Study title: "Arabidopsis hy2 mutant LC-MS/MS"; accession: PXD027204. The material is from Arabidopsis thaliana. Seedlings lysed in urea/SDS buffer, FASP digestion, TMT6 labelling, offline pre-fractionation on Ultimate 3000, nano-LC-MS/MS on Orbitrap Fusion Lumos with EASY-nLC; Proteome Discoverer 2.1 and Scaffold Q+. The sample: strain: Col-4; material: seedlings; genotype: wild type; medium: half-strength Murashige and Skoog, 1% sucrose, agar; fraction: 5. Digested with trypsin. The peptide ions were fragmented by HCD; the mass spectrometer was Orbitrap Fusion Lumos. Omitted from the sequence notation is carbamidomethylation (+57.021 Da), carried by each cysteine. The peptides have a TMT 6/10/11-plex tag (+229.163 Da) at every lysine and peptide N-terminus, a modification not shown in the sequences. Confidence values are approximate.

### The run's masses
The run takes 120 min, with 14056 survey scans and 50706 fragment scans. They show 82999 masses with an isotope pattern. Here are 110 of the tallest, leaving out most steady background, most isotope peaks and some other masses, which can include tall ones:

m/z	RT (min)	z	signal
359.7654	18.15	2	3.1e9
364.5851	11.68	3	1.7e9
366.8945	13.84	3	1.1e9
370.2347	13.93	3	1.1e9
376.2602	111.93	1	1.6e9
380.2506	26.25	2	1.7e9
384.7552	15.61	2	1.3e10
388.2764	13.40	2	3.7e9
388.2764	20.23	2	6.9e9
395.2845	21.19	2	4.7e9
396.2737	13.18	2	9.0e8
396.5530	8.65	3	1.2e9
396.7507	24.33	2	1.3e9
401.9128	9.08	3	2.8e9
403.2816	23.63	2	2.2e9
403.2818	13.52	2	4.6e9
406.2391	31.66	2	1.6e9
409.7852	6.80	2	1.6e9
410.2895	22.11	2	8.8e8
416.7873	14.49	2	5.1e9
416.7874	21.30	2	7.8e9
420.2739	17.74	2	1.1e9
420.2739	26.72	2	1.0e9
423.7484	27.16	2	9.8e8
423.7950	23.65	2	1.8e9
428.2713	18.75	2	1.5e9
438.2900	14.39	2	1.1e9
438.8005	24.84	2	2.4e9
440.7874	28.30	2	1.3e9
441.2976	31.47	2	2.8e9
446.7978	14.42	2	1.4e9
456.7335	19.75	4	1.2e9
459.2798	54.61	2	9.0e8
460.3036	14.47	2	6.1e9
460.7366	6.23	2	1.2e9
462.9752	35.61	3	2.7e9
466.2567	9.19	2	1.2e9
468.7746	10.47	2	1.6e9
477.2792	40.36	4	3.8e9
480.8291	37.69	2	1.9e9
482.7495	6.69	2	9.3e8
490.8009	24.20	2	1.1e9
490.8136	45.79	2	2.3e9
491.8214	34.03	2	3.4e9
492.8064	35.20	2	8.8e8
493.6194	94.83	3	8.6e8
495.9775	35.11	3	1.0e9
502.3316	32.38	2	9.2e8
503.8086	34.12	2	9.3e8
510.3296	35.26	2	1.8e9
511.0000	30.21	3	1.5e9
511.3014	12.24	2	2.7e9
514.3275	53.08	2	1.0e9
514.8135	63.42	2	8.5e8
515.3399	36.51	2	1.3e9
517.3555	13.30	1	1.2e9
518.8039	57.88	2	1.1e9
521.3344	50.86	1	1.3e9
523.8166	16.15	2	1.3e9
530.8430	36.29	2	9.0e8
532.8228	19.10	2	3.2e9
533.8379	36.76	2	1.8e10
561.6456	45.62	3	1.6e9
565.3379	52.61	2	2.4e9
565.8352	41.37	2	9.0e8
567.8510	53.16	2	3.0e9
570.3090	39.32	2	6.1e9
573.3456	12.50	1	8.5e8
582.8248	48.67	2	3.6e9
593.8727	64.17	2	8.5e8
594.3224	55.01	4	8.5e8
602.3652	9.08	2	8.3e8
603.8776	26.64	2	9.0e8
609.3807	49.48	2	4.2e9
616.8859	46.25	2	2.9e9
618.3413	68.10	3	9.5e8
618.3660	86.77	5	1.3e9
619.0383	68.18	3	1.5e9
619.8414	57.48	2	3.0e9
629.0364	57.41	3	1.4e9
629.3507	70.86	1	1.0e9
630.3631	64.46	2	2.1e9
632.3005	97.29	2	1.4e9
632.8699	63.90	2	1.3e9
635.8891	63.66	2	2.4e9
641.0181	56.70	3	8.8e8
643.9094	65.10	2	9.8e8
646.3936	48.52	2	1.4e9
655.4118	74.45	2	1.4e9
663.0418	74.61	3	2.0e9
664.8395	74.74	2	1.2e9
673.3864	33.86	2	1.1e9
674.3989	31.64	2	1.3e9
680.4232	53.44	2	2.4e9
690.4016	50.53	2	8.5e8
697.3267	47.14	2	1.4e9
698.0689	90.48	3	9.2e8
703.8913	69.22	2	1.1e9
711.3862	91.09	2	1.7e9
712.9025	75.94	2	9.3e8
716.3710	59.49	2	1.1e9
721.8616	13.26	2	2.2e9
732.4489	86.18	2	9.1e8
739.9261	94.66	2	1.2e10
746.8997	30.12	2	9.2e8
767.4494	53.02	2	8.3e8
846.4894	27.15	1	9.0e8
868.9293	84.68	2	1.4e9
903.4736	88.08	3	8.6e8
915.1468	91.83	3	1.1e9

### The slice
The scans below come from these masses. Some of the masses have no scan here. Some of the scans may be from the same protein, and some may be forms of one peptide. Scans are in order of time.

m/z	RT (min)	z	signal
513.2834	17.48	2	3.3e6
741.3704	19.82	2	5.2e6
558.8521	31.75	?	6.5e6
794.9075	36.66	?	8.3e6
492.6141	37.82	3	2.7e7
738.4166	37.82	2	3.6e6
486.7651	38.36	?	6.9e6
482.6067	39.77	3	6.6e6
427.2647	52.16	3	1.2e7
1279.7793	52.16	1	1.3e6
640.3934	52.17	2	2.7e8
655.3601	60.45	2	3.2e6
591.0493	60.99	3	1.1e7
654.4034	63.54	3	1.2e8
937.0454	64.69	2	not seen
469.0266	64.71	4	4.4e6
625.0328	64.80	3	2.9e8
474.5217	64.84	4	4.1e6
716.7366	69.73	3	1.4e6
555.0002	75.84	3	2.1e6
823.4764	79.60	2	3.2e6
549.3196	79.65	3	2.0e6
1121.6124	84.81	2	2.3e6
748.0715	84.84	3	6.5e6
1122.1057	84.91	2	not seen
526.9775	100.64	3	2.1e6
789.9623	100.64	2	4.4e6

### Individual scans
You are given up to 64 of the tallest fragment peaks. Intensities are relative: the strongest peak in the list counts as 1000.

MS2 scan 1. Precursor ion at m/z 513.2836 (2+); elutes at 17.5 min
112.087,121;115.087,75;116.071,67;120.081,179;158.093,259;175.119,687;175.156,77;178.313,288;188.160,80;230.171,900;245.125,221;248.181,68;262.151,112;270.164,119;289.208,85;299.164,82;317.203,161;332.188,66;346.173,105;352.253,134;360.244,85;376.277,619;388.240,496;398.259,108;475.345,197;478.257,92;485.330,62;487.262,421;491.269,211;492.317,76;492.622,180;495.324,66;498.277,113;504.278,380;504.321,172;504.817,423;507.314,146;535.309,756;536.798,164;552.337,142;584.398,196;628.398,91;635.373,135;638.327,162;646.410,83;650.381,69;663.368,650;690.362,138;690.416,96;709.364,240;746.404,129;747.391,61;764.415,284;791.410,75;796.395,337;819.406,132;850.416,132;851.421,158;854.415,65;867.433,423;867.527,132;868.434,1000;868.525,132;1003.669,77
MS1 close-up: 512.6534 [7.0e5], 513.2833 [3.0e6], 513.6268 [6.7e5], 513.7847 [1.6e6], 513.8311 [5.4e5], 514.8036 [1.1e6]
Leading candidate: SAFQTSR
Reliability: near certain
Peak labels: 112.087 [immonium R-NH3]; 120.081 [immonium F]; 158.093 [y1-NH3+]; 175.119 [y1+]; 230.171 [tag ion]; 245.125 [y2-NH3+]; 262.151 [y2+]; 289.208 [a1+]; 317.203 [b1+]; 346.173 [y3-NH3+]; 360.244 [a2+]; 388.240 [b2+]; 504.278 [precursor-H2O++]; 507.314 [a3+]; 535.309 [b3+]; 635.373 [a4+]; 638.327 [y5+]; 663.368 [b4+]; 709.364 [y6+]; 746.404 [b5-H2O+]; 747.391 [b5-NH3+]; 764.415 [b5+]

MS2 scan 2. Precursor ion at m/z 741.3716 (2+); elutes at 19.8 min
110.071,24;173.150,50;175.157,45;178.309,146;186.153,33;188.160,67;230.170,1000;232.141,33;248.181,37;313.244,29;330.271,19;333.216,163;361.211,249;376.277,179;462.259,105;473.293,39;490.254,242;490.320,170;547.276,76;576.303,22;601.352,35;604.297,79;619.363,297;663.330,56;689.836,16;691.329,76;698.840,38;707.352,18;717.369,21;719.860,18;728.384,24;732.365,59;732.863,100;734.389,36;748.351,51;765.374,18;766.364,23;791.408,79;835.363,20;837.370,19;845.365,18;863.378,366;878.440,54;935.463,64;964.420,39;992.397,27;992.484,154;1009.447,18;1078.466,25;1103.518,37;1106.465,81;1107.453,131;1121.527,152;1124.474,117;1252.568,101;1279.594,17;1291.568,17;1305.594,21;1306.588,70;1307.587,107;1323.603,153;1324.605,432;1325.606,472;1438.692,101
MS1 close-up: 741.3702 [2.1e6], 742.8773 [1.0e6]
Leading candidate: MEGGSGDENK
Reliability: near certain
Peak labels: 230.170 [tag ion]; 333.216 [a1+]; 361.211 [b1+]; 376.277 [y1+]; 462.259 [a2+]; 473.293 [y2-NH3+]; 490.254 [b2+]; 490.320 [y2+]; 547.276 [b3+]; 576.303 [a4+]; 601.352 [y3-H2O+]; 604.297 [b4+]; 619.363 [y3+]; 663.330 [a5+]; 691.329 [b5+]; 717.369 [y4-NH3+]; 732.365 [precursor-H2O++]; 732.863 [precursor-NH3++]; 734.389 [y4+]; 748.351 [b6+]; 791.408 [y5+]; 845.365 [b7-H2O+]; 863.378 [b7+]; 878.440 [y6+]; 935.463 [y7+]; 992.484 [y8+]; 1078.466 [a9+]; 1103.518 [y9-H2O+]; 1106.465 [b9+]; 1121.527 [y9+]

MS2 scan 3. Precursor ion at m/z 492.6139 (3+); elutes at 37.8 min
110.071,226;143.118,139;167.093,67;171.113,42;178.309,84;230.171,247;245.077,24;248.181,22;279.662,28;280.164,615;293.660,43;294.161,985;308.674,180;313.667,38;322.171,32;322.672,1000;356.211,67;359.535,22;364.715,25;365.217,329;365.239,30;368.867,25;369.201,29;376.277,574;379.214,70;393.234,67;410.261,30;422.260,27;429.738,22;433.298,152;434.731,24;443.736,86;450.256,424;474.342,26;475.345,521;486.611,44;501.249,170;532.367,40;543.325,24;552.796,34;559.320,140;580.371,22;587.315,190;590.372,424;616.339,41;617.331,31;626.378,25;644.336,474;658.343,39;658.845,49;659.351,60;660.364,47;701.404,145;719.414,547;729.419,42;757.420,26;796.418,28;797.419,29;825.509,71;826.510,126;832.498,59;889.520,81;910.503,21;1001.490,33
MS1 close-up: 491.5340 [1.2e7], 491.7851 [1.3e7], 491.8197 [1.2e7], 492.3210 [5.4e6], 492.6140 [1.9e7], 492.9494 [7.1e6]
Leading candidate: YGHGIEDVK
Reliability: near certain
Peak labels: 110.071 [immonium H]; 143.118 [internal GI-CO]; 171.113 [internal GI]; 230.171 [tag ion]; 245.077 [internal ED]; 294.161 [b3++]; 313.667 [b4-H2O++]; 322.672 [b4++]; 365.239 [a1+]; 376.277 [y1+]; 379.214 [b5++]; 393.234 [b1+]; 422.260 [a2+]; 434.731 [b6-H2O++]; 443.736 [b6++]; 450.256 [b2+]; 475.345 [y2+]; 486.611 [precursor-H2O+++]; 501.249 [b7++]; 559.320 [a3+]; 587.315 [b3+]; 590.372 [y3+]; 616.339 [a4+]; 644.336 [b4+]; 701.404 [y4-H2O+]; 719.414 [y4+]; 757.420 [b5+]; 832.498 [y5+]; 889.520 [y6+]; 1001.490 [b7+]

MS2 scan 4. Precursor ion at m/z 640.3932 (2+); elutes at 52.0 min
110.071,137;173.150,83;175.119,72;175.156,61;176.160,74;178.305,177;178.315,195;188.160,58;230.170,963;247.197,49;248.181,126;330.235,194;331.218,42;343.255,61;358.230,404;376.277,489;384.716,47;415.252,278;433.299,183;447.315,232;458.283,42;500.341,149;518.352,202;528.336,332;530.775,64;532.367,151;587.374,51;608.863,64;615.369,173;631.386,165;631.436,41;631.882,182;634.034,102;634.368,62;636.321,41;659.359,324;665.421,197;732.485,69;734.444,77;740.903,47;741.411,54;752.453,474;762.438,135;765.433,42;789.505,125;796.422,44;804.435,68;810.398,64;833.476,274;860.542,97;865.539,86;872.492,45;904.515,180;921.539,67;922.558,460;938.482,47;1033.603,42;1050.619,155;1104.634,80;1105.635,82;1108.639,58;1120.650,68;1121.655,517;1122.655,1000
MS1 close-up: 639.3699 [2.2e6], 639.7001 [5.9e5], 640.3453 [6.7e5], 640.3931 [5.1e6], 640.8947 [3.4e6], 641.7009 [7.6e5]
Leading candidate: QGISFAAK
Reliability: near certain
Peak labels: 230.170 [tag ion]; 330.235 [a1+]; 358.230 [b1+]; 376.277 [y1+]; 415.252 [b2+]; 447.315 [y2+]; 500.341 [a3+]; 518.352 [y3+]; 528.336 [b3+]; 587.374 [a4+]; 615.369 [b4+]; 631.386 [precursor-H2O++]; 631.882 [precursor-NH3++]; 665.421 [y4+]; 734.444 [y5-H2O+]; 752.453 [y5+]; 762.438 [b5+]; 833.476 [b6+]; 865.539 [y6+]; 904.515 [b7+]; 922.558 [y7+]

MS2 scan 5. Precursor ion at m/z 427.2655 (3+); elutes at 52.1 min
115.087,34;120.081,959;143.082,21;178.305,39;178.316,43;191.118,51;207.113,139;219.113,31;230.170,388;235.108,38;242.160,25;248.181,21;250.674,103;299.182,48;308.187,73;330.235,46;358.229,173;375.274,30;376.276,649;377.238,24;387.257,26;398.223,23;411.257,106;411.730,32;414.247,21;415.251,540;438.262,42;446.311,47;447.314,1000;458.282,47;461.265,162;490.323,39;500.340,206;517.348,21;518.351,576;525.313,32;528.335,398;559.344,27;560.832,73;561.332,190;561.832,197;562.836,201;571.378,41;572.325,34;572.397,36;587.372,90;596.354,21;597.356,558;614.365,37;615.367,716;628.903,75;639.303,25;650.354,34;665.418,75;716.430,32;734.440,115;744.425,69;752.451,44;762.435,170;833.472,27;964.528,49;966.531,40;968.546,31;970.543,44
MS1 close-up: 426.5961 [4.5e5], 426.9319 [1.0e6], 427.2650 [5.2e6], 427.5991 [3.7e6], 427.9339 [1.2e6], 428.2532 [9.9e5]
The same neutral mass as scan 4, in a different charge state and at about the same time. The peaks in common include scan 4's b4+, b5+, b6+, y1+, y2+, y3+, y4+ and y5+.
Leading candidate: QGISFAAK
Reliability: near certain
Peak labels: 115.087 [internal AA-CO]; 120.081 [immonium F]; 143.082 [internal AA]; 191.118 [internal FA-CO]; 207.113 [internal SF-CO]; 219.113 [internal FA]; 230.170 [tag ion]; 235.108 [internal SF]; 330.235 [a1+]; 358.229 [b1+]; 376.276 [y1+]; 387.257 [a2+]; 398.223 [b2-NH3+]; 415.251 [b2+]; 447.314 [y2+]; 500.340 [a3+]; 518.351 [y3+]; 528.335 [b3+]; 587.372 [a4+]; 597.356 [b4-H2O+]; 615.367 [b4+]; 665.418 [y4+]; 734.440 [y5-H2O+]; 744.425 [b5-H2O+]; 752.451 [y5+]; 762.435 [b5+]; 833.472 [b6+]

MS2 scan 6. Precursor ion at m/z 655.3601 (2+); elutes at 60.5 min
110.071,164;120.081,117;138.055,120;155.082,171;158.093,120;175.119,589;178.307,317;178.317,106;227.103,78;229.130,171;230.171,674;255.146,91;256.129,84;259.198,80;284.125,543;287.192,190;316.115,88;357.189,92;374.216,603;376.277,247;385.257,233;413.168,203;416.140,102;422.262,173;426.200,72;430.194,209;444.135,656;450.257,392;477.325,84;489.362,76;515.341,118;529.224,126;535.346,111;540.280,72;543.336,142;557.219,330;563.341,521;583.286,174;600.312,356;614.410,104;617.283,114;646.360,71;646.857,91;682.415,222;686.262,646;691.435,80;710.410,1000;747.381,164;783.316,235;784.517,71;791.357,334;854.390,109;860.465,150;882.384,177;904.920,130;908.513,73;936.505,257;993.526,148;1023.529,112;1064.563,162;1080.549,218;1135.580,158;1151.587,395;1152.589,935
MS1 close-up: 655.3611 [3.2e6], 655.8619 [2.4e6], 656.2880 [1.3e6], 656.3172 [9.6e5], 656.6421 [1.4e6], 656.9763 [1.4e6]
Leading candidate: GYLFPEGAAR
Reliability: near certain
Peak labels: 120.081 [immonium F]; 158.093 [y1-NH3+]; 175.119 [y1+]; 227.103 [internal PE]; 229.130 [y2-NH3+]; 230.171 [tag ion]; 259.198 [a1+]; 284.125 [internal PEG]; 287.192 [b1+]; 357.189 [y4-NH3+]; 374.216 [y4+]; 422.262 [a2+]; 426.200 [internal PEGAA]; 450.257 [b2+]; 535.346 [a3+]; 563.341 [b3+]; 583.286 [y6-NH3+]; 600.312 [y6+]; 646.360 [precursor-H2O++]; 646.857 [precursor-H2O++ isotope]; 682.415 [a4+]; 710.410 [b4+]; 747.381 [y7+]; 860.465 [y8+]; 908.513 [a6+]; 936.505 [b6+]; 993.526 [b7+]; 1023.529 [y9+]; 1064.563 [b8+]

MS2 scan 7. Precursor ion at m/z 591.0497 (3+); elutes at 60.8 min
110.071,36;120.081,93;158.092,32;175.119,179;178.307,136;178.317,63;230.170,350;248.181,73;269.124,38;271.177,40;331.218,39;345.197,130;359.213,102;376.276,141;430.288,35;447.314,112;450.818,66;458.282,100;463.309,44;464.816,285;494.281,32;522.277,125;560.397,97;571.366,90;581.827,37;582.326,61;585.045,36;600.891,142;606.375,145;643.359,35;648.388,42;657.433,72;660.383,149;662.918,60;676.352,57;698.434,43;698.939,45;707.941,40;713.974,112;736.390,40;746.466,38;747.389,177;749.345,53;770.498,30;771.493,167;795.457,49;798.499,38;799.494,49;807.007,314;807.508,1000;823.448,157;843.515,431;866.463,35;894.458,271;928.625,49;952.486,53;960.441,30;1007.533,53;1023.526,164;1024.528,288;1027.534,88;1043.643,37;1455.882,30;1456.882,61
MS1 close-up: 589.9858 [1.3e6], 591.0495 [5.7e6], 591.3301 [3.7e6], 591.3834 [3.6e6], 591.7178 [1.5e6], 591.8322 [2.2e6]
Leading candidate: DLIKPGEIAK
Reliability: near certain
Peak labels: 230.170 [tag ion]; 345.197 [b1+]; 376.276 [y1+]; 430.288 [a2+]; 447.314 [y2+]; 458.282 [b2+]; 464.816 [b4++]; 560.397 [y3+]; 571.366 [b3+]; 585.045 [precursor-H2O+++]; 600.891 [y7++]; 606.375 [b7++]; 657.433 [y8++]; 662.918 [b8++]; 698.434 [b9++]; 698.939 [b9++ isotope]; 713.974 [y9++]; 746.466 [y5+]; 843.515 [y6+]; 928.625 [b4+]
Looks chimeric with: EYPGAFIR (2+), giving 175.119 [y1+]; 522.277 [b2+]; 660.383 [y6+]; 676.352 [b4+]; 747.389 [b5+]; 823.448 [y7+]; 894.458 [b6+]

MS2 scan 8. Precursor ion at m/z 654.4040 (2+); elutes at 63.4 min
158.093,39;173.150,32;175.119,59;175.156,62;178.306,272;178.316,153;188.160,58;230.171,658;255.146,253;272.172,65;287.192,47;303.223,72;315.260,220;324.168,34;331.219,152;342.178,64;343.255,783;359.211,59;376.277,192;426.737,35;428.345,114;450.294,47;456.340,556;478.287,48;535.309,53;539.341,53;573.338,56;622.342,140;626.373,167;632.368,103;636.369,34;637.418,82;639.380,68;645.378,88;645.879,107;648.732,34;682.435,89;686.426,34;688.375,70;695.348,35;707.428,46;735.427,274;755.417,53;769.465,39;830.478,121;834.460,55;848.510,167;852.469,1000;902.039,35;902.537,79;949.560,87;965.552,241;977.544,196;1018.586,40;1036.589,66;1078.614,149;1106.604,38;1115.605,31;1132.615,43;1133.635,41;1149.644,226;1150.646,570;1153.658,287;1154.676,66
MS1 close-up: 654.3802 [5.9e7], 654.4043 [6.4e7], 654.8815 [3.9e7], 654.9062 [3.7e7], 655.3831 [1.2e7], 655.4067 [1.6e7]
Leading candidate: LLPESYK
Reliability: near certain
Peak labels: 230.171 [tag ion]; 315.260 [a1+]; 343.255 [b1+]; 376.277 [y1+]; 426.737 [y5++]; 428.345 [a2+]; 456.340 [b2+]; 539.341 [y2+]; 626.373 [y3+]; 682.435 [b4+]; 755.417 [y4+]; 769.465 [b5+]; 834.460 [y5-H2O+]; 852.469 [y5+]; 965.552 [y6+]
Looks chimeric with: TFGSIITSPR (2+), giving 175.119 [y1+]; 272.172 [y2+]; 478.287 [b2+]; 535.309 [b3+]; 573.338 [y5+]; 622.342 [b4+]; 686.426 [y6+]; 735.427 [b5+]; 830.478 [y8+]; 848.510 [b6+]; 949.560 [b7+]; 977.544 [y9+]; 1036.589 [b8+]

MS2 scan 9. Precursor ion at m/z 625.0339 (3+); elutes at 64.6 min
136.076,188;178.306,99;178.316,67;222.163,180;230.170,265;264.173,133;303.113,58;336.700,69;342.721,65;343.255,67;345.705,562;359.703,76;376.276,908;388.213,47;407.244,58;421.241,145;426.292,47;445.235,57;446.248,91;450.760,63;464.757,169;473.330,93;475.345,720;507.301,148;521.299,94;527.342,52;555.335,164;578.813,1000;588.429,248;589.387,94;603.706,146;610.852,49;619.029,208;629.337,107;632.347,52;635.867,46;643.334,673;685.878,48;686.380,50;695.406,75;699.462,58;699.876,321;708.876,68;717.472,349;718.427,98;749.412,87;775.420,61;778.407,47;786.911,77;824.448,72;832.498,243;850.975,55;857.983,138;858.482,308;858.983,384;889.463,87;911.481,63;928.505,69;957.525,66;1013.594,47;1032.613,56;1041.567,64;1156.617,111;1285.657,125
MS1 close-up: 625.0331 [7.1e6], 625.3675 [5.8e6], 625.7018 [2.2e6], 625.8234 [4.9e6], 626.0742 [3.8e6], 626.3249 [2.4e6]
Leading candidate: ARPSAESLDELVK
Reliability: near certain
Peak labels: 230.170 [tag ion]; 376.276 [y1+]; 421.241 [b6++]; 464.757 [b7++]; 475.345 [y2+]; 521.299 [b8++]; 578.813 [b9++]; 588.429 [y3+]; 619.029 [precursor-H2O+++]; 643.334 [b10++]; 695.406 [b5-NH3+]; 699.462 [y4-H2O+]; 699.876 [b11++]; 717.472 [y4+]; 749.412 [b12++]; 824.448 [b6-NH3+]; 832.498 [y5+]; 911.481 [b7-NH3+]; 928.505 [b7+]; 1032.613 [y7+]; 1156.617 [b9+]; 1285.657 [b10+]

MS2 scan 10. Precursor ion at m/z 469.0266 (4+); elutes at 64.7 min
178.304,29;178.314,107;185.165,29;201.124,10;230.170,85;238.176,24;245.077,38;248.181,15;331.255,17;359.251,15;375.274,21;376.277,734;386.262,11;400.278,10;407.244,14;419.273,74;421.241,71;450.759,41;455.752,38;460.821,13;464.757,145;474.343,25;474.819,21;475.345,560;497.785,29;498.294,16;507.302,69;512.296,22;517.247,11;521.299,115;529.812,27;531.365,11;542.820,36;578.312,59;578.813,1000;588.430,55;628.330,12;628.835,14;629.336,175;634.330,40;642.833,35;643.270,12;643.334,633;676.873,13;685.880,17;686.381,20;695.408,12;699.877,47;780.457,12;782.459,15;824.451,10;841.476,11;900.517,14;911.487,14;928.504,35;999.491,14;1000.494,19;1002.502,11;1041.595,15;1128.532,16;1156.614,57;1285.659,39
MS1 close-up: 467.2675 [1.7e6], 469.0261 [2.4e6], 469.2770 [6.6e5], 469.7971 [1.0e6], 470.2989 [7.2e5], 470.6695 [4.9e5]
Same neutral mass as scan 9, at another charge and at about the same time. Recurring here: scan 9's b9+, b9++, b10+, b10++, b11++, y1+, y2+ and y3+.
Leading candidate: ARPSAESLDELVK
Reliability: near certain
Peak labels: 201.124 [internal SL]; 230.170 [tag ion]; 238.176 [y2++]; 245.077 [internal DE]; 359.251 [y1-NH3+]; 376.277 [y1+]; 421.241 [b6++]; 455.752 [b7-H2O++]; 464.757 [b7++]; 475.345 [y2+]; 512.296 [b8-H2O++]; 521.299 [b8++]; 578.813 [b9++]; 588.430 [y3+]; 634.330 [b10-H2O++]; 643.334 [b10++]; 695.408 [b5-NH3+]; 699.877 [b11++]; 824.451 [b6-NH3+]; 841.476 [b6+]; 900.517 [a7+]; 911.487 [b7-NH3+]; 928.504 [b7+]; 1041.595 [b8+]; 1156.614 [b9+]; 1285.659 [b10+]

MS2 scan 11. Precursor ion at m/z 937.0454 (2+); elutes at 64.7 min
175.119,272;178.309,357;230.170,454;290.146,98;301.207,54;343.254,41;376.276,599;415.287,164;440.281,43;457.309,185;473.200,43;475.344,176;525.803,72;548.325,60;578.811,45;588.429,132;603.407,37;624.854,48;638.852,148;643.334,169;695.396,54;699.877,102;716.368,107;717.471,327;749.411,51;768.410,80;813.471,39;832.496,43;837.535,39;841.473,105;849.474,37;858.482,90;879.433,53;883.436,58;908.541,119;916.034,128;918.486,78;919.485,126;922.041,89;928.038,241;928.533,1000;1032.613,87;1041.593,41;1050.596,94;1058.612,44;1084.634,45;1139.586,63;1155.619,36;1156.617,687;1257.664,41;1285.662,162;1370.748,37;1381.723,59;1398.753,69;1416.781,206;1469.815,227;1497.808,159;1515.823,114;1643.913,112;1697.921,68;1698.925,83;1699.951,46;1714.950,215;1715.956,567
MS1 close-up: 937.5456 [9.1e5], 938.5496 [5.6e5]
Same neutral mass as scan 10, in a different charge state and at about the same time. The peaks in common include that scan's b9+, b9++, b10+, b10++, b11++, y1+, y2+ and y3+.
Leading candidate: ARPSAESLDELVK
Reliability: near certain
Peak labels: 230.170 [tag ion]; 301.207 [b1+]; 376.276 [y1+]; 440.281 [b2-NH3+]; 457.309 [b2+]; 475.344 [y2+]; 578.811 [b9++]; 588.429 [y3+]; 643.334 [b10++]; 695.396 [b5-NH3+]; 699.877 [b11++]; 717.471 [y4+]; 749.411 [b12++]; 832.496 [y5+]; 841.473 [b6+]; 928.038 [precursor-H2O++]; 928.533 [precursor-NH3++]; 1032.613 [y7+]; 1041.593 [b8+]; 1139.586 [b9-NH3+]; 1156.617 [b9+]; 1257.664 [a10+]; 1285.662 [b10+]; 1370.748 [a11+]; 1381.723 [b11-NH3+]; 1398.753 [b11+]; 1416.781 [y11+]; 1469.815 [a12+]; 1497.808 [b12+]

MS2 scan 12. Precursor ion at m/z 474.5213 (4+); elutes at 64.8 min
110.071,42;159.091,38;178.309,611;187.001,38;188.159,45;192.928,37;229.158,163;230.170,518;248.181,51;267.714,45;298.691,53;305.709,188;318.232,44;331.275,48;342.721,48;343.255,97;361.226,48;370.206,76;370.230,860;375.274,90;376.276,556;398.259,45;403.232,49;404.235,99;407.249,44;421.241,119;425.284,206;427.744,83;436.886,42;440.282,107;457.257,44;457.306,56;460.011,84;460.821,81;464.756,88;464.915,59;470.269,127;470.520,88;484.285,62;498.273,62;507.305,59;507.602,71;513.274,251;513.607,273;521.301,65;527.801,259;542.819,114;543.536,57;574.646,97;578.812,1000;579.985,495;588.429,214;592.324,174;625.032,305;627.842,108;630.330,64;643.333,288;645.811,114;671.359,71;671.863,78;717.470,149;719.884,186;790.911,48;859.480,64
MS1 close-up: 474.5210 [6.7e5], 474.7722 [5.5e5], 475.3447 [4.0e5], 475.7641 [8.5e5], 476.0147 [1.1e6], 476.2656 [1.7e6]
Against scan 9, this peptide measures about 21.98 Da heavier. Recurring here: scan 9's b6++, b7++, b8++, b9++, y1+ and y3+.
Leading candidate: ARPSAESLDELVK, carrying a sodium ion in place of a proton (+21.982 Da) at an undetermined site
Reliability: very likely
Peak labels: 229.158 [b2++]; 230.170 [tag ion]; 361.226 [y4-H2O++]; 370.230 [y4++]; 376.276 [y1+]; 421.241 [b6++]; 427.744 [y5++]; 440.282 [b2-NH3+]; 457.306 [b2+]; 464.756 [b7++]; 470.269 [precursor-NH3++++]; 470.520 [precursor-NH3++++ isotope]; 484.285 [y6++]; 521.301 [b8++]; 527.801 [y7++]; 578.812 [b9++]; 588.429 [y3+]; 592.324 [y8++]; 627.842 [y9++]; 645.811 [b10-NH3++]; 671.359 [y10++]; 671.863 [y10++ isotope]; 719.884 [y11++]

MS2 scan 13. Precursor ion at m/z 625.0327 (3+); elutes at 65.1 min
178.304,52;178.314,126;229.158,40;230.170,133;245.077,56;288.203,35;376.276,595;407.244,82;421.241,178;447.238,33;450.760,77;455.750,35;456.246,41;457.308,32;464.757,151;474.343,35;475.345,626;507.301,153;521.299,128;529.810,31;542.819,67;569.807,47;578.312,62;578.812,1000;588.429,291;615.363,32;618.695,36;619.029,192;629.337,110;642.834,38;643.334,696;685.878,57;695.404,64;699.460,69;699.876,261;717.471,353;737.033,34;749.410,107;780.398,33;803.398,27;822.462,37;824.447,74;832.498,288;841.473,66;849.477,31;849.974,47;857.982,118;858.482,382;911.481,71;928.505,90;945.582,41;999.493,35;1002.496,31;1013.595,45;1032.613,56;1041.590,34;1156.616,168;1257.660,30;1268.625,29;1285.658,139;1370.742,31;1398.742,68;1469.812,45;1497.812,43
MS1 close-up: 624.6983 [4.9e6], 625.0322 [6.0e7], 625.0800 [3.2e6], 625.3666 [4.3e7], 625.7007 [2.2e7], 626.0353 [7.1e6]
The same neutral mass as scan 11, at another charge and at about the same time. Recurring here: that scan's b12+, b12++, y1+, y2+, y3+, y4+, y5+ and y7+.
Leading candidate: ARPSAESLDELVK
Reliability: near certain
Peak labels: 229.158 [b2++]; 230.170 [tag ion]; 245.077 [internal DE]; 376.276 [y1+]; 421.241 [b6++]; 455.750 [b7-H2O++]; 456.246 [b7-NH3++]; 457.308 [b2+]; 464.757 [b7++]; 475.345 [y2+]; 521.299 [b8++]; 569.807 [b9-H2O++]; 578.812 [b9++]; 588.429 [y3+]; 619.029 [precursor-H2O+++]; 643.334 [b10++]; 695.404 [b5-NH3+]; 699.460 [y4-H2O+]; 699.876 [b11++]; 717.471 [y4+]; 749.410 [b12++]; 824.447 [b6-NH3+]; 832.498 [y5+]; 841.473 [b6+]; 911.481 [b7-NH3+]; 928.505 [b7+]; 945.582 [y6+]; 1013.595 [a8+]; 1032.613 [y7+]; 1041.590 [b8+]; 1156.616 [b9+]; 1257.660 [a10+]; 1268.625 [b10-NH3+]; 1285.658 [b10+]; 1370.742 [a11+]; 1398.742 [b11+]; 1469.812 [a12+]; 1497.812 [b12+]

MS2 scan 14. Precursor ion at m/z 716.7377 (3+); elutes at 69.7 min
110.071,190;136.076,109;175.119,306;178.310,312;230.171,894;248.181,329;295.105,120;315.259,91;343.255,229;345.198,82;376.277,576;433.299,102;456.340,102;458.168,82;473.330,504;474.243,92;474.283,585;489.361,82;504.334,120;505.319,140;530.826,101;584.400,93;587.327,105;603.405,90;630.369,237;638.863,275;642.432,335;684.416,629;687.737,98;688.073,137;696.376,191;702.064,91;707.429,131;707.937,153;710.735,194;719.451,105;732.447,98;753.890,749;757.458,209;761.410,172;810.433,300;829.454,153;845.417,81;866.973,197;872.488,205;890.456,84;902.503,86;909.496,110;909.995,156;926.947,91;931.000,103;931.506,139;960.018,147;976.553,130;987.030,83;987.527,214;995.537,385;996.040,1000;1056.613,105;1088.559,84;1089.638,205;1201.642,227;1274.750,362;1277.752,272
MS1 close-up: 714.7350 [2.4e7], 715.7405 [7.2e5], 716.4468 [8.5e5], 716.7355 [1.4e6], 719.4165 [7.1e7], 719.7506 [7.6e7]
Leading candidate: TSGKDITDDDIIQLR
Reliability: near certain
Peak labels: 175.119 [y1+]; 230.171 [tag ion]; 474.283 [b5++]; 530.826 [b6++]; 638.863 [b8++]; 642.432 [y5+]; 696.376 [b9++]; 710.735 [precursor-H2O+++]; 753.890 [b10++]; 757.458 [y6+]; 810.433 [b11++]; 866.973 [b12++]; 872.488 [y7+]; 909.496 [y14++]; 909.995 [y14++ isotope]; 931.000 [b13++]; 931.506 [b13++ isotope]; 1088.559 [y9+]; 1201.642 [y10+]
Looks chimeric with: LLQETIEK (2+), giving 376.277 [y1+]; 456.340 [b2+]; 505.319 [y2+]; 584.400 [b3+]; 719.451 [y4+]; 976.553 [y6+]; 1056.613 [b7+]; 1089.638 [y7+]

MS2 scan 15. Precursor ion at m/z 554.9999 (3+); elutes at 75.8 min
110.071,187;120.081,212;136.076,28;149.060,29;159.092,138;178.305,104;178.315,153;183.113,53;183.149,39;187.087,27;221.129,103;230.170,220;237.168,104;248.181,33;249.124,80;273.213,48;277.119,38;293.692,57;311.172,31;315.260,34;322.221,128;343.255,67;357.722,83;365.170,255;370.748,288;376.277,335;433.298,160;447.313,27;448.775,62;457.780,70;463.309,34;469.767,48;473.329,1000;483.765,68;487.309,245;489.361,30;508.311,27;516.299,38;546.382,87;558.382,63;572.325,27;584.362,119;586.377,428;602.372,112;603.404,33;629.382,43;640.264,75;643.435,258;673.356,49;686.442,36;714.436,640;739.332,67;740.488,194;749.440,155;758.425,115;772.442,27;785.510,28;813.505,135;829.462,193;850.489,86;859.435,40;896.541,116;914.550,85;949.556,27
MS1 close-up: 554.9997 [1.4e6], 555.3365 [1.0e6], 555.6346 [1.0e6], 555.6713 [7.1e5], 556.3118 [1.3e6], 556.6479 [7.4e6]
Leading candidate: ISGVQVTFEPK
Reliability: near certain
Peak labels: 120.081 [immonium F]; 221.129 [internal TF-CO]; 230.170 [tag ion]; 237.168 [y2++]; 249.124 [internal TF]; 277.119 [internal FE]; 315.260 [a1+]; 343.255 [b1+]; 376.277 [y1+]; 473.329 [y2+]; 487.309 [b3+]; 558.382 [a4+]; 584.362 [y3-H2O+]; 586.377 [b4+]; 602.372 [y3+]; 686.442 [a5+]; 714.436 [b5+]; 749.440 [y4+]; 785.510 [a6+]; 813.505 [b6+]; 850.489 [y5+]; 896.541 [b7-H2O+]; 914.550 [b7+]; 949.556 [y6+]

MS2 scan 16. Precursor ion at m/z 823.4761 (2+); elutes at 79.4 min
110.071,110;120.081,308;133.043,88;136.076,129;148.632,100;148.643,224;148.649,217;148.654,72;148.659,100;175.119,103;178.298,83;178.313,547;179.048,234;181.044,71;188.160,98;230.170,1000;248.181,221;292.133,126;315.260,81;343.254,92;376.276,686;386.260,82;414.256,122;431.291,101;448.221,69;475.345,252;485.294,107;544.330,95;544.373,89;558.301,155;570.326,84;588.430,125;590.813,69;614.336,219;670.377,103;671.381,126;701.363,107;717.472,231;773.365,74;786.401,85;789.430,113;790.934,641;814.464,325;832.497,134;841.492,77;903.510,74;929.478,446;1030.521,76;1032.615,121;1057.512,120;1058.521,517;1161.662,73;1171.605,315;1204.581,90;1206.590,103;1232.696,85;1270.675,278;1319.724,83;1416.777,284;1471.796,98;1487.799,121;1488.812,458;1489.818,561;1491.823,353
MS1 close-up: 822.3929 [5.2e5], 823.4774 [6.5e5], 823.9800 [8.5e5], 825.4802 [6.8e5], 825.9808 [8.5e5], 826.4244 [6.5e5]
Relative to scan 11, this peptide measures about 227.14 Da lighter. Recurring here: scan 11's y1+, y2+, y3+, y4+, y5+ and y7+. Moved by the same mass: that scan's b6+ to 614.336 (b4+ here), b9+ to 929.478 (b7+ here), b10+ to 1058.521 (b8+ here), b11+ to 1171.605 (b9+ here), b12+ to 1270.675 (b10+ here).
Leading candidate: PSAESLDELVK
Reliability: near certain
Peak labels: 230.170 [tag ion]; 376.276 [y1+]; 386.260 [a2+]; 414.256 [b2+]; 475.345 [y2+]; 485.294 [b3+]; 588.430 [y3+]; 614.336 [b4+]; 701.363 [b5+]; 717.472 [y4+]; 832.497 [y5+]; 929.478 [b7+]; 1030.521 [a8+]; 1032.615 [y7+]; 1058.521 [b8+]; 1161.662 [y8+]; 1171.605 [b9+]; 1232.696 [y9+]; 1270.675 [b10+]; 1319.724 [y10+]

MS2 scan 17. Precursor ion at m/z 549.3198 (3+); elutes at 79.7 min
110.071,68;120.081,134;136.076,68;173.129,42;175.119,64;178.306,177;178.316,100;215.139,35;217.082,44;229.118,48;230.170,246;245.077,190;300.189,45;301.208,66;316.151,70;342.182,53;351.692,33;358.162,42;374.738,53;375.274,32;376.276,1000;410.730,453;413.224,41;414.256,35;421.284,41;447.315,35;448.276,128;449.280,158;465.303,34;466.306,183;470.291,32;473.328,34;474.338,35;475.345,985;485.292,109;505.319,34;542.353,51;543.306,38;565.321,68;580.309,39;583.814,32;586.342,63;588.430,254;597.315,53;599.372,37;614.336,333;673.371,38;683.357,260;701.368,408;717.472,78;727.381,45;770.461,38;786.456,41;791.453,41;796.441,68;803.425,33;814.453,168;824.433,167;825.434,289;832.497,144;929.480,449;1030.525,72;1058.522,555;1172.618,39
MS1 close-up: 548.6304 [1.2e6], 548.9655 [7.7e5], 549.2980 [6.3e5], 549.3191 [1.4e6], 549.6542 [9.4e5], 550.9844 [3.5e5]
The same neutral mass as scan 16, at another charge and at about the same time. The peaks in common include scan 16's b5+, b7+, b8+, y1+, y2+, y3+, y4+ and y5+.
Leading candidate: PSAESLDELVK
Reliability: near certain
Peak labels: 217.082 [internal ES]; 229.118 [internal LD]; 230.170 [tag ion]; 245.077 [internal DE]; 316.151 [internal SLD]; 358.162 [internal LDE]; 376.276 [y1+]; 414.256 [b2+]; 475.345 [y2+]; 485.292 [b3+]; 586.342 [a4+]; 588.430 [y3+]; 614.336 [b4+]; 673.371 [a5+]; 683.357 [b5-H2O+]; 701.368 [b5+]; 717.472 [y4+]; 786.456 [a6+]; 796.441 [b6-H2O+]; 814.453 [b6+]; 832.497 [y5+]; 929.480 [b7+]; 1030.525 [a8+]; 1058.522 [b8+]

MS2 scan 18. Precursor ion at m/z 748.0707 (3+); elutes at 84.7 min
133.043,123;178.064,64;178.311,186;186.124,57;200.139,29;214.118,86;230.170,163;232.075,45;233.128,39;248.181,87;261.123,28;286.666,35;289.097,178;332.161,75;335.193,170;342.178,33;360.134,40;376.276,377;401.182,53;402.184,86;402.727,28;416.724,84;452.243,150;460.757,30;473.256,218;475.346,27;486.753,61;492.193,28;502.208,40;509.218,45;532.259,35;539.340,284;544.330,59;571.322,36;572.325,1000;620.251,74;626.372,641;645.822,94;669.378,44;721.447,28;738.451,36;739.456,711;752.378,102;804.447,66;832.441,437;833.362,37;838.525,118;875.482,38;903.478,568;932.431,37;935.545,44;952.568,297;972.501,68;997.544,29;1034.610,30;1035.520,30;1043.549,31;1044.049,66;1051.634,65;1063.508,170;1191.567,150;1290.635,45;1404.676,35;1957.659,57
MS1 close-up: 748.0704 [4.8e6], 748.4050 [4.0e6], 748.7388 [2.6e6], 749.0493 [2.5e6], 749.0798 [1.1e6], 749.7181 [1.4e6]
Leading candidate: NEVPYACQVNVLSYK
Reliability: near certain
Peak labels: 133.043 [immonium C(cam)]; 186.124 [internal VN-CO]; 214.118 [internal VN]; 230.170 [tag ion]; 232.075 [internal AC]; 233.128 [internal PY-CO]; 261.123 [internal PY]; 289.097 [internal CQ]; 332.161 [internal PYA]; 342.178 [internal QVN]; 360.134 [internal ACQ]; 376.276 [y1+]; 473.256 [b2+]; 492.193 [internal PYAC]; 502.208 [internal CQVN]; 539.340 [y2+]; 544.330 [a3+]; 572.325 [b3+]; 620.251 [internal PYACQ]; 626.372 [y3+]; 669.378 [b4+]; 721.447 [y4-H2O+]; 739.456 [y4+]; 804.447 [a5+]; 832.441 [b5+]; 838.525 [y5+]; 875.482 [a6+]; 903.478 [b6+]; 935.545 [y6-NH3+]; 952.568 [y6+]; 1034.610 [y7-NH3+]; 1035.520 [a7+]; 1051.634 [y7+]; 1063.508 [b7+]; 1191.567 [b8+]; 1290.635 [b9+]; 1404.676 [b10+]

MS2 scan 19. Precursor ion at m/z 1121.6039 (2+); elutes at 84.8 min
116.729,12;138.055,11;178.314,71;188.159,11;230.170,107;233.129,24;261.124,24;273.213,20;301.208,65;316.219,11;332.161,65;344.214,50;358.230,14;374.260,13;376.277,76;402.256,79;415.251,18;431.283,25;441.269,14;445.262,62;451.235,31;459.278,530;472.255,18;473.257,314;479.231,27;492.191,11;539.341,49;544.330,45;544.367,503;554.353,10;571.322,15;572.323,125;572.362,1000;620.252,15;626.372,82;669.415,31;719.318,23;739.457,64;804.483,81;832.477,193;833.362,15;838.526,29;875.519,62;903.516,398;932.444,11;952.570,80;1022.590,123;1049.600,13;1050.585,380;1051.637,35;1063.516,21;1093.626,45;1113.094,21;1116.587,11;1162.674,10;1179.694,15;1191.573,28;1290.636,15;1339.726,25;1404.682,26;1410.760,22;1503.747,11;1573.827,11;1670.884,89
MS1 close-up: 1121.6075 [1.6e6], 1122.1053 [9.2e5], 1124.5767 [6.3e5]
The same neutral mass as scan 18, in a different charge state and at about the same time. Recurring here: that scan's b10+, y1+, y2+, y3+, y4+, y5+, y6+ and y7+.
Leading candidate: NEVPYACQVNVLSYK
Reliability: near certain
Peak labels: 230.170 [tag ion]; 316.219 [a1+]; 332.161 [internal PYA]; 344.214 [b1+]; 376.277 [y1+]; 445.262 [a2+]; 473.257 [b2+]; 492.191 [internal PYAC]; 539.341 [y2+]; 544.330 [a3+]; 572.323 [b3+]; 620.252 [internal PYACQ]; 626.372 [y3+]; 719.318 [internal PYACQV]; 739.457 [y4+]; 838.526 [y5+]; 952.570 [y6+]; 1051.637 [y7+]; 1063.516 [b7+]; 1113.094 [precursor-NH3++]; 1162.674 [y8-NH3+]; 1179.694 [y8+]; 1191.573 [b8+]; 1290.636 [b9+]; 1339.726 [y9+]; 1404.682 [b10+]; 1410.760 [y10+]; 1503.747 [b11+]; 1573.827 [y11+]; 1670.884 [y12+]

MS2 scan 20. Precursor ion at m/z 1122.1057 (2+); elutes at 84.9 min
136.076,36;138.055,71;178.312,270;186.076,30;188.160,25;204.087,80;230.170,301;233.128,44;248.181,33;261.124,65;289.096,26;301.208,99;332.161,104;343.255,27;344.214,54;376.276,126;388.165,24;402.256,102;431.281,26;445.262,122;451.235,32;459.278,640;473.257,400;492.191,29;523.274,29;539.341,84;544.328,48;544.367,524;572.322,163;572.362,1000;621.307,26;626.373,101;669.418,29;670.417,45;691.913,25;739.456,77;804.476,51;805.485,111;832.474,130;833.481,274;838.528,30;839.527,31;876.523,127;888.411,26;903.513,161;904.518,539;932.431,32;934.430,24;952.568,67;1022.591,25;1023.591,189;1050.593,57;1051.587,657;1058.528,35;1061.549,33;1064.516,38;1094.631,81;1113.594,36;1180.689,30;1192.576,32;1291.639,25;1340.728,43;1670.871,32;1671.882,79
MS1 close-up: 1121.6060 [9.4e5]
Leading candidate: NEVPYACQVNVLSYK as its M+1 isotope
Reliability: likely
Other contenders: NEVPYACQ(deam)VNVLSYK (long shot)
A deamidated peptide is hard to tell from a heavier isotope of the unmodified one.
Peak labels (top candidate): 136.076 [immonium Y]; 230.170 [tag ion]; 344.214 [b1+]; 376.276 [y1+]; 445.262 [a2+]; 473.257 [b2+]; 539.341 [y2+]; 544.328 [a3+]; 572.322 [b3+]; 626.373 [y3+]; 739.456 [y4+]; 838.528 [y5+]; 839.527 [y5+ isotope]; 952.568 [y6+]; 1670.871 [y12+]; 1671.882 [y12+ isotope]

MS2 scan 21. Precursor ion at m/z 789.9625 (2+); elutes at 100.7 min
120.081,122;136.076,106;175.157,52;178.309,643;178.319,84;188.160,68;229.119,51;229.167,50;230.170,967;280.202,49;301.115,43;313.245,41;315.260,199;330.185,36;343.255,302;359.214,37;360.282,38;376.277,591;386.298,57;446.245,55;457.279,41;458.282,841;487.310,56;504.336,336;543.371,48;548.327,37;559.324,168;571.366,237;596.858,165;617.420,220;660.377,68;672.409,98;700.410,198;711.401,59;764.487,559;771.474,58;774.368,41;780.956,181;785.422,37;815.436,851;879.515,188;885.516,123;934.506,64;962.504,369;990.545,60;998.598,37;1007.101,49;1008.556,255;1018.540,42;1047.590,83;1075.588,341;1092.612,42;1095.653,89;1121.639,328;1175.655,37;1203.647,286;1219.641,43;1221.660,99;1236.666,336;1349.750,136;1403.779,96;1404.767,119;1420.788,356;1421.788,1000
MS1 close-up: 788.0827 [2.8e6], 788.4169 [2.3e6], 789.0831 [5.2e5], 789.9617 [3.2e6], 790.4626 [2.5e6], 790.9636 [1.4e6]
Leading candidate: LDIEDFLQK
Reliability: near certain
Peak labels: 120.081 [immonium F]; 229.119 [internal DI]; 230.170 [tag ion]; 315.260 [a1+]; 343.255 [b1+]; 376.277 [y1+]; 458.282 [b2+]; 487.310 [y2-NH3+]; 504.336 [y2+]; 543.371 [a3+]; 571.366 [b3+]; 617.420 [y3+]; 672.409 [a4+]; 700.410 [b4+]; 764.487 [y4+]; 780.956 [precursor-H2O++]; 815.436 [b5+]; 879.515 [y5+]; 934.506 [a6+]; 962.504 [b6+]; 990.545 [y6-H2O+]; 1008.556 [y6+]; 1047.590 [a7+]; 1075.588 [b7+]; 1121.639 [y7+]; 1175.655 [a8+]; 1203.647 [b8+]; 1219.641 [y8-NH3+]; 1236.666 [y8+]

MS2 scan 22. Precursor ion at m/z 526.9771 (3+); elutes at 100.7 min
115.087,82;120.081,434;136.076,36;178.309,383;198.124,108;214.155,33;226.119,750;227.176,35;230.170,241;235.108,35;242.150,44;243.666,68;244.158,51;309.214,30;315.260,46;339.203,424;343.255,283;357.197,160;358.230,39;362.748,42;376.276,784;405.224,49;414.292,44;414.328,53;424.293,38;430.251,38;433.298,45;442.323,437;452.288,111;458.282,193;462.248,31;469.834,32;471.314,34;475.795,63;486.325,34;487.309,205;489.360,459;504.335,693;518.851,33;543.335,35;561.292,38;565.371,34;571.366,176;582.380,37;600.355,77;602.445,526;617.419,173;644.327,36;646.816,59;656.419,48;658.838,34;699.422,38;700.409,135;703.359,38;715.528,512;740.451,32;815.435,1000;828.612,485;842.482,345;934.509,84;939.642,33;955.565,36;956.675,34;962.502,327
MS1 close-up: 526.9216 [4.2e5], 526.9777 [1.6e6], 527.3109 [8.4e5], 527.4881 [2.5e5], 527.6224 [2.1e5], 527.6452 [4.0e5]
Same neutral mass as scan 21, in a different charge state and at about the same time. The peaks in common include that scan's b2+, b3+, b4+, b5+, b6+, y1+, y2+ and y3+.
Leading candidate: LDIEDFLQK
Reliability: near certain
Peak labels: 120.081 [immonium F]; 214.155 [internal LQ-CO]; 230.170 [tag ion]; 242.150 [internal LQ]; 244.158 [y2-NH3++]; 309.214 [y3++]; 315.260 [a1+]; 343.255 [b1+]; 376.276 [y1+]; 458.282 [b2+]; 486.325 [y2-H2O+]; 487.309 [y2-NH3+]; 504.335 [y2+]; 571.366 [b3+]; 617.419 [y3+]; 700.409 [b4+]; 815.435 [b5+]; 934.509 [a6+]; 962.502 [b6+]

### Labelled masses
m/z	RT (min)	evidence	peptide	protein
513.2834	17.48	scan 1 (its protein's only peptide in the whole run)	SAFQTSR	PAT22 (rests on one peptide)
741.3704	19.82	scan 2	MEGGSGDENK	MDAR1
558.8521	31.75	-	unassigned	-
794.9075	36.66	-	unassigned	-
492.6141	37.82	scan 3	YGHGIEDVK	At5g66470
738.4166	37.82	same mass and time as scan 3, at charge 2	YGHGIEDVK	At5g66470
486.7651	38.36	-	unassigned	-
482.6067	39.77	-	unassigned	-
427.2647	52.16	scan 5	QGISFAAK	MDAR1
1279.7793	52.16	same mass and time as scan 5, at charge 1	QGISFAAK	MDAR1
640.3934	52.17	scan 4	QGISFAAK	MDAR1
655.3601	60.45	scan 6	GYLFPEGAAR	MDAR1
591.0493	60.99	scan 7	DLIKPGEIAK	At5g66470
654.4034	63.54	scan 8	LLPESYK	MDAR1
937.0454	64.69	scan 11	ARPSAESLDELVK	MDAR1
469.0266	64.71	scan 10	ARPSAESLDELVK	MDAR1
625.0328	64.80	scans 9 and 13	ARPSAESLDELVK	MDAR1
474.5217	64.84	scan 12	ARPSAESLDELVK and a sodium ion in place of a proton (+21.982 Da), position not fixed by the fragments	MDAR1
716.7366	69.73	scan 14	TSGKDITDDDIIQLR	Uncharacterized protein (A0A5S9X6U9)
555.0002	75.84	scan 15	ISGVQVTFEPK	Uncharacterized protein (A0A5S9X6U9)
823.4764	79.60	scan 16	PSAESLDELVK	MDAR1
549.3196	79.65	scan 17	PSAESLDELVK	MDAR1
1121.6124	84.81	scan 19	NEVPYACQVNVLSYK	At5g66470
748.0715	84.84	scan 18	NEVPYACQVNVLSYK	At5g66470
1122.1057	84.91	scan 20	NEVPYACQVNVLSYK as its M+1 isotope (uncertain)	At5g66470
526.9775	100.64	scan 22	LDIEDFLQK	At5g66470
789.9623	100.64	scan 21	LDIEDFLQK	At5g66470

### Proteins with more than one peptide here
- Scans 2, 4, 5, 6, 8, 9, 10, 11, 12, 13, 16 and 17: 6 peptides of Monodehydroascorbate reductase 1, peroxisomal (MDAR1, Q9LFA3). These scans cover residues 53-62, 77-83, 396-405 and 413-433 of its 434 residues.
- Scans 3, 7, 18, 19, 20, 21 and 22: 4 peptides of GTPase ERA-like, chloroplastic (At5g66470, Q8VZ74). These scans cover residues 251-260, 281-289, 331-345 and 386-394 of its 427 residues.
- Scans 14 and 15: 2 peptides of Uncharacterized protein (C24_LOCUS10670, A0A5S9X6U9). These scans cover residues 256-270 and 275-285 of its 437 residues.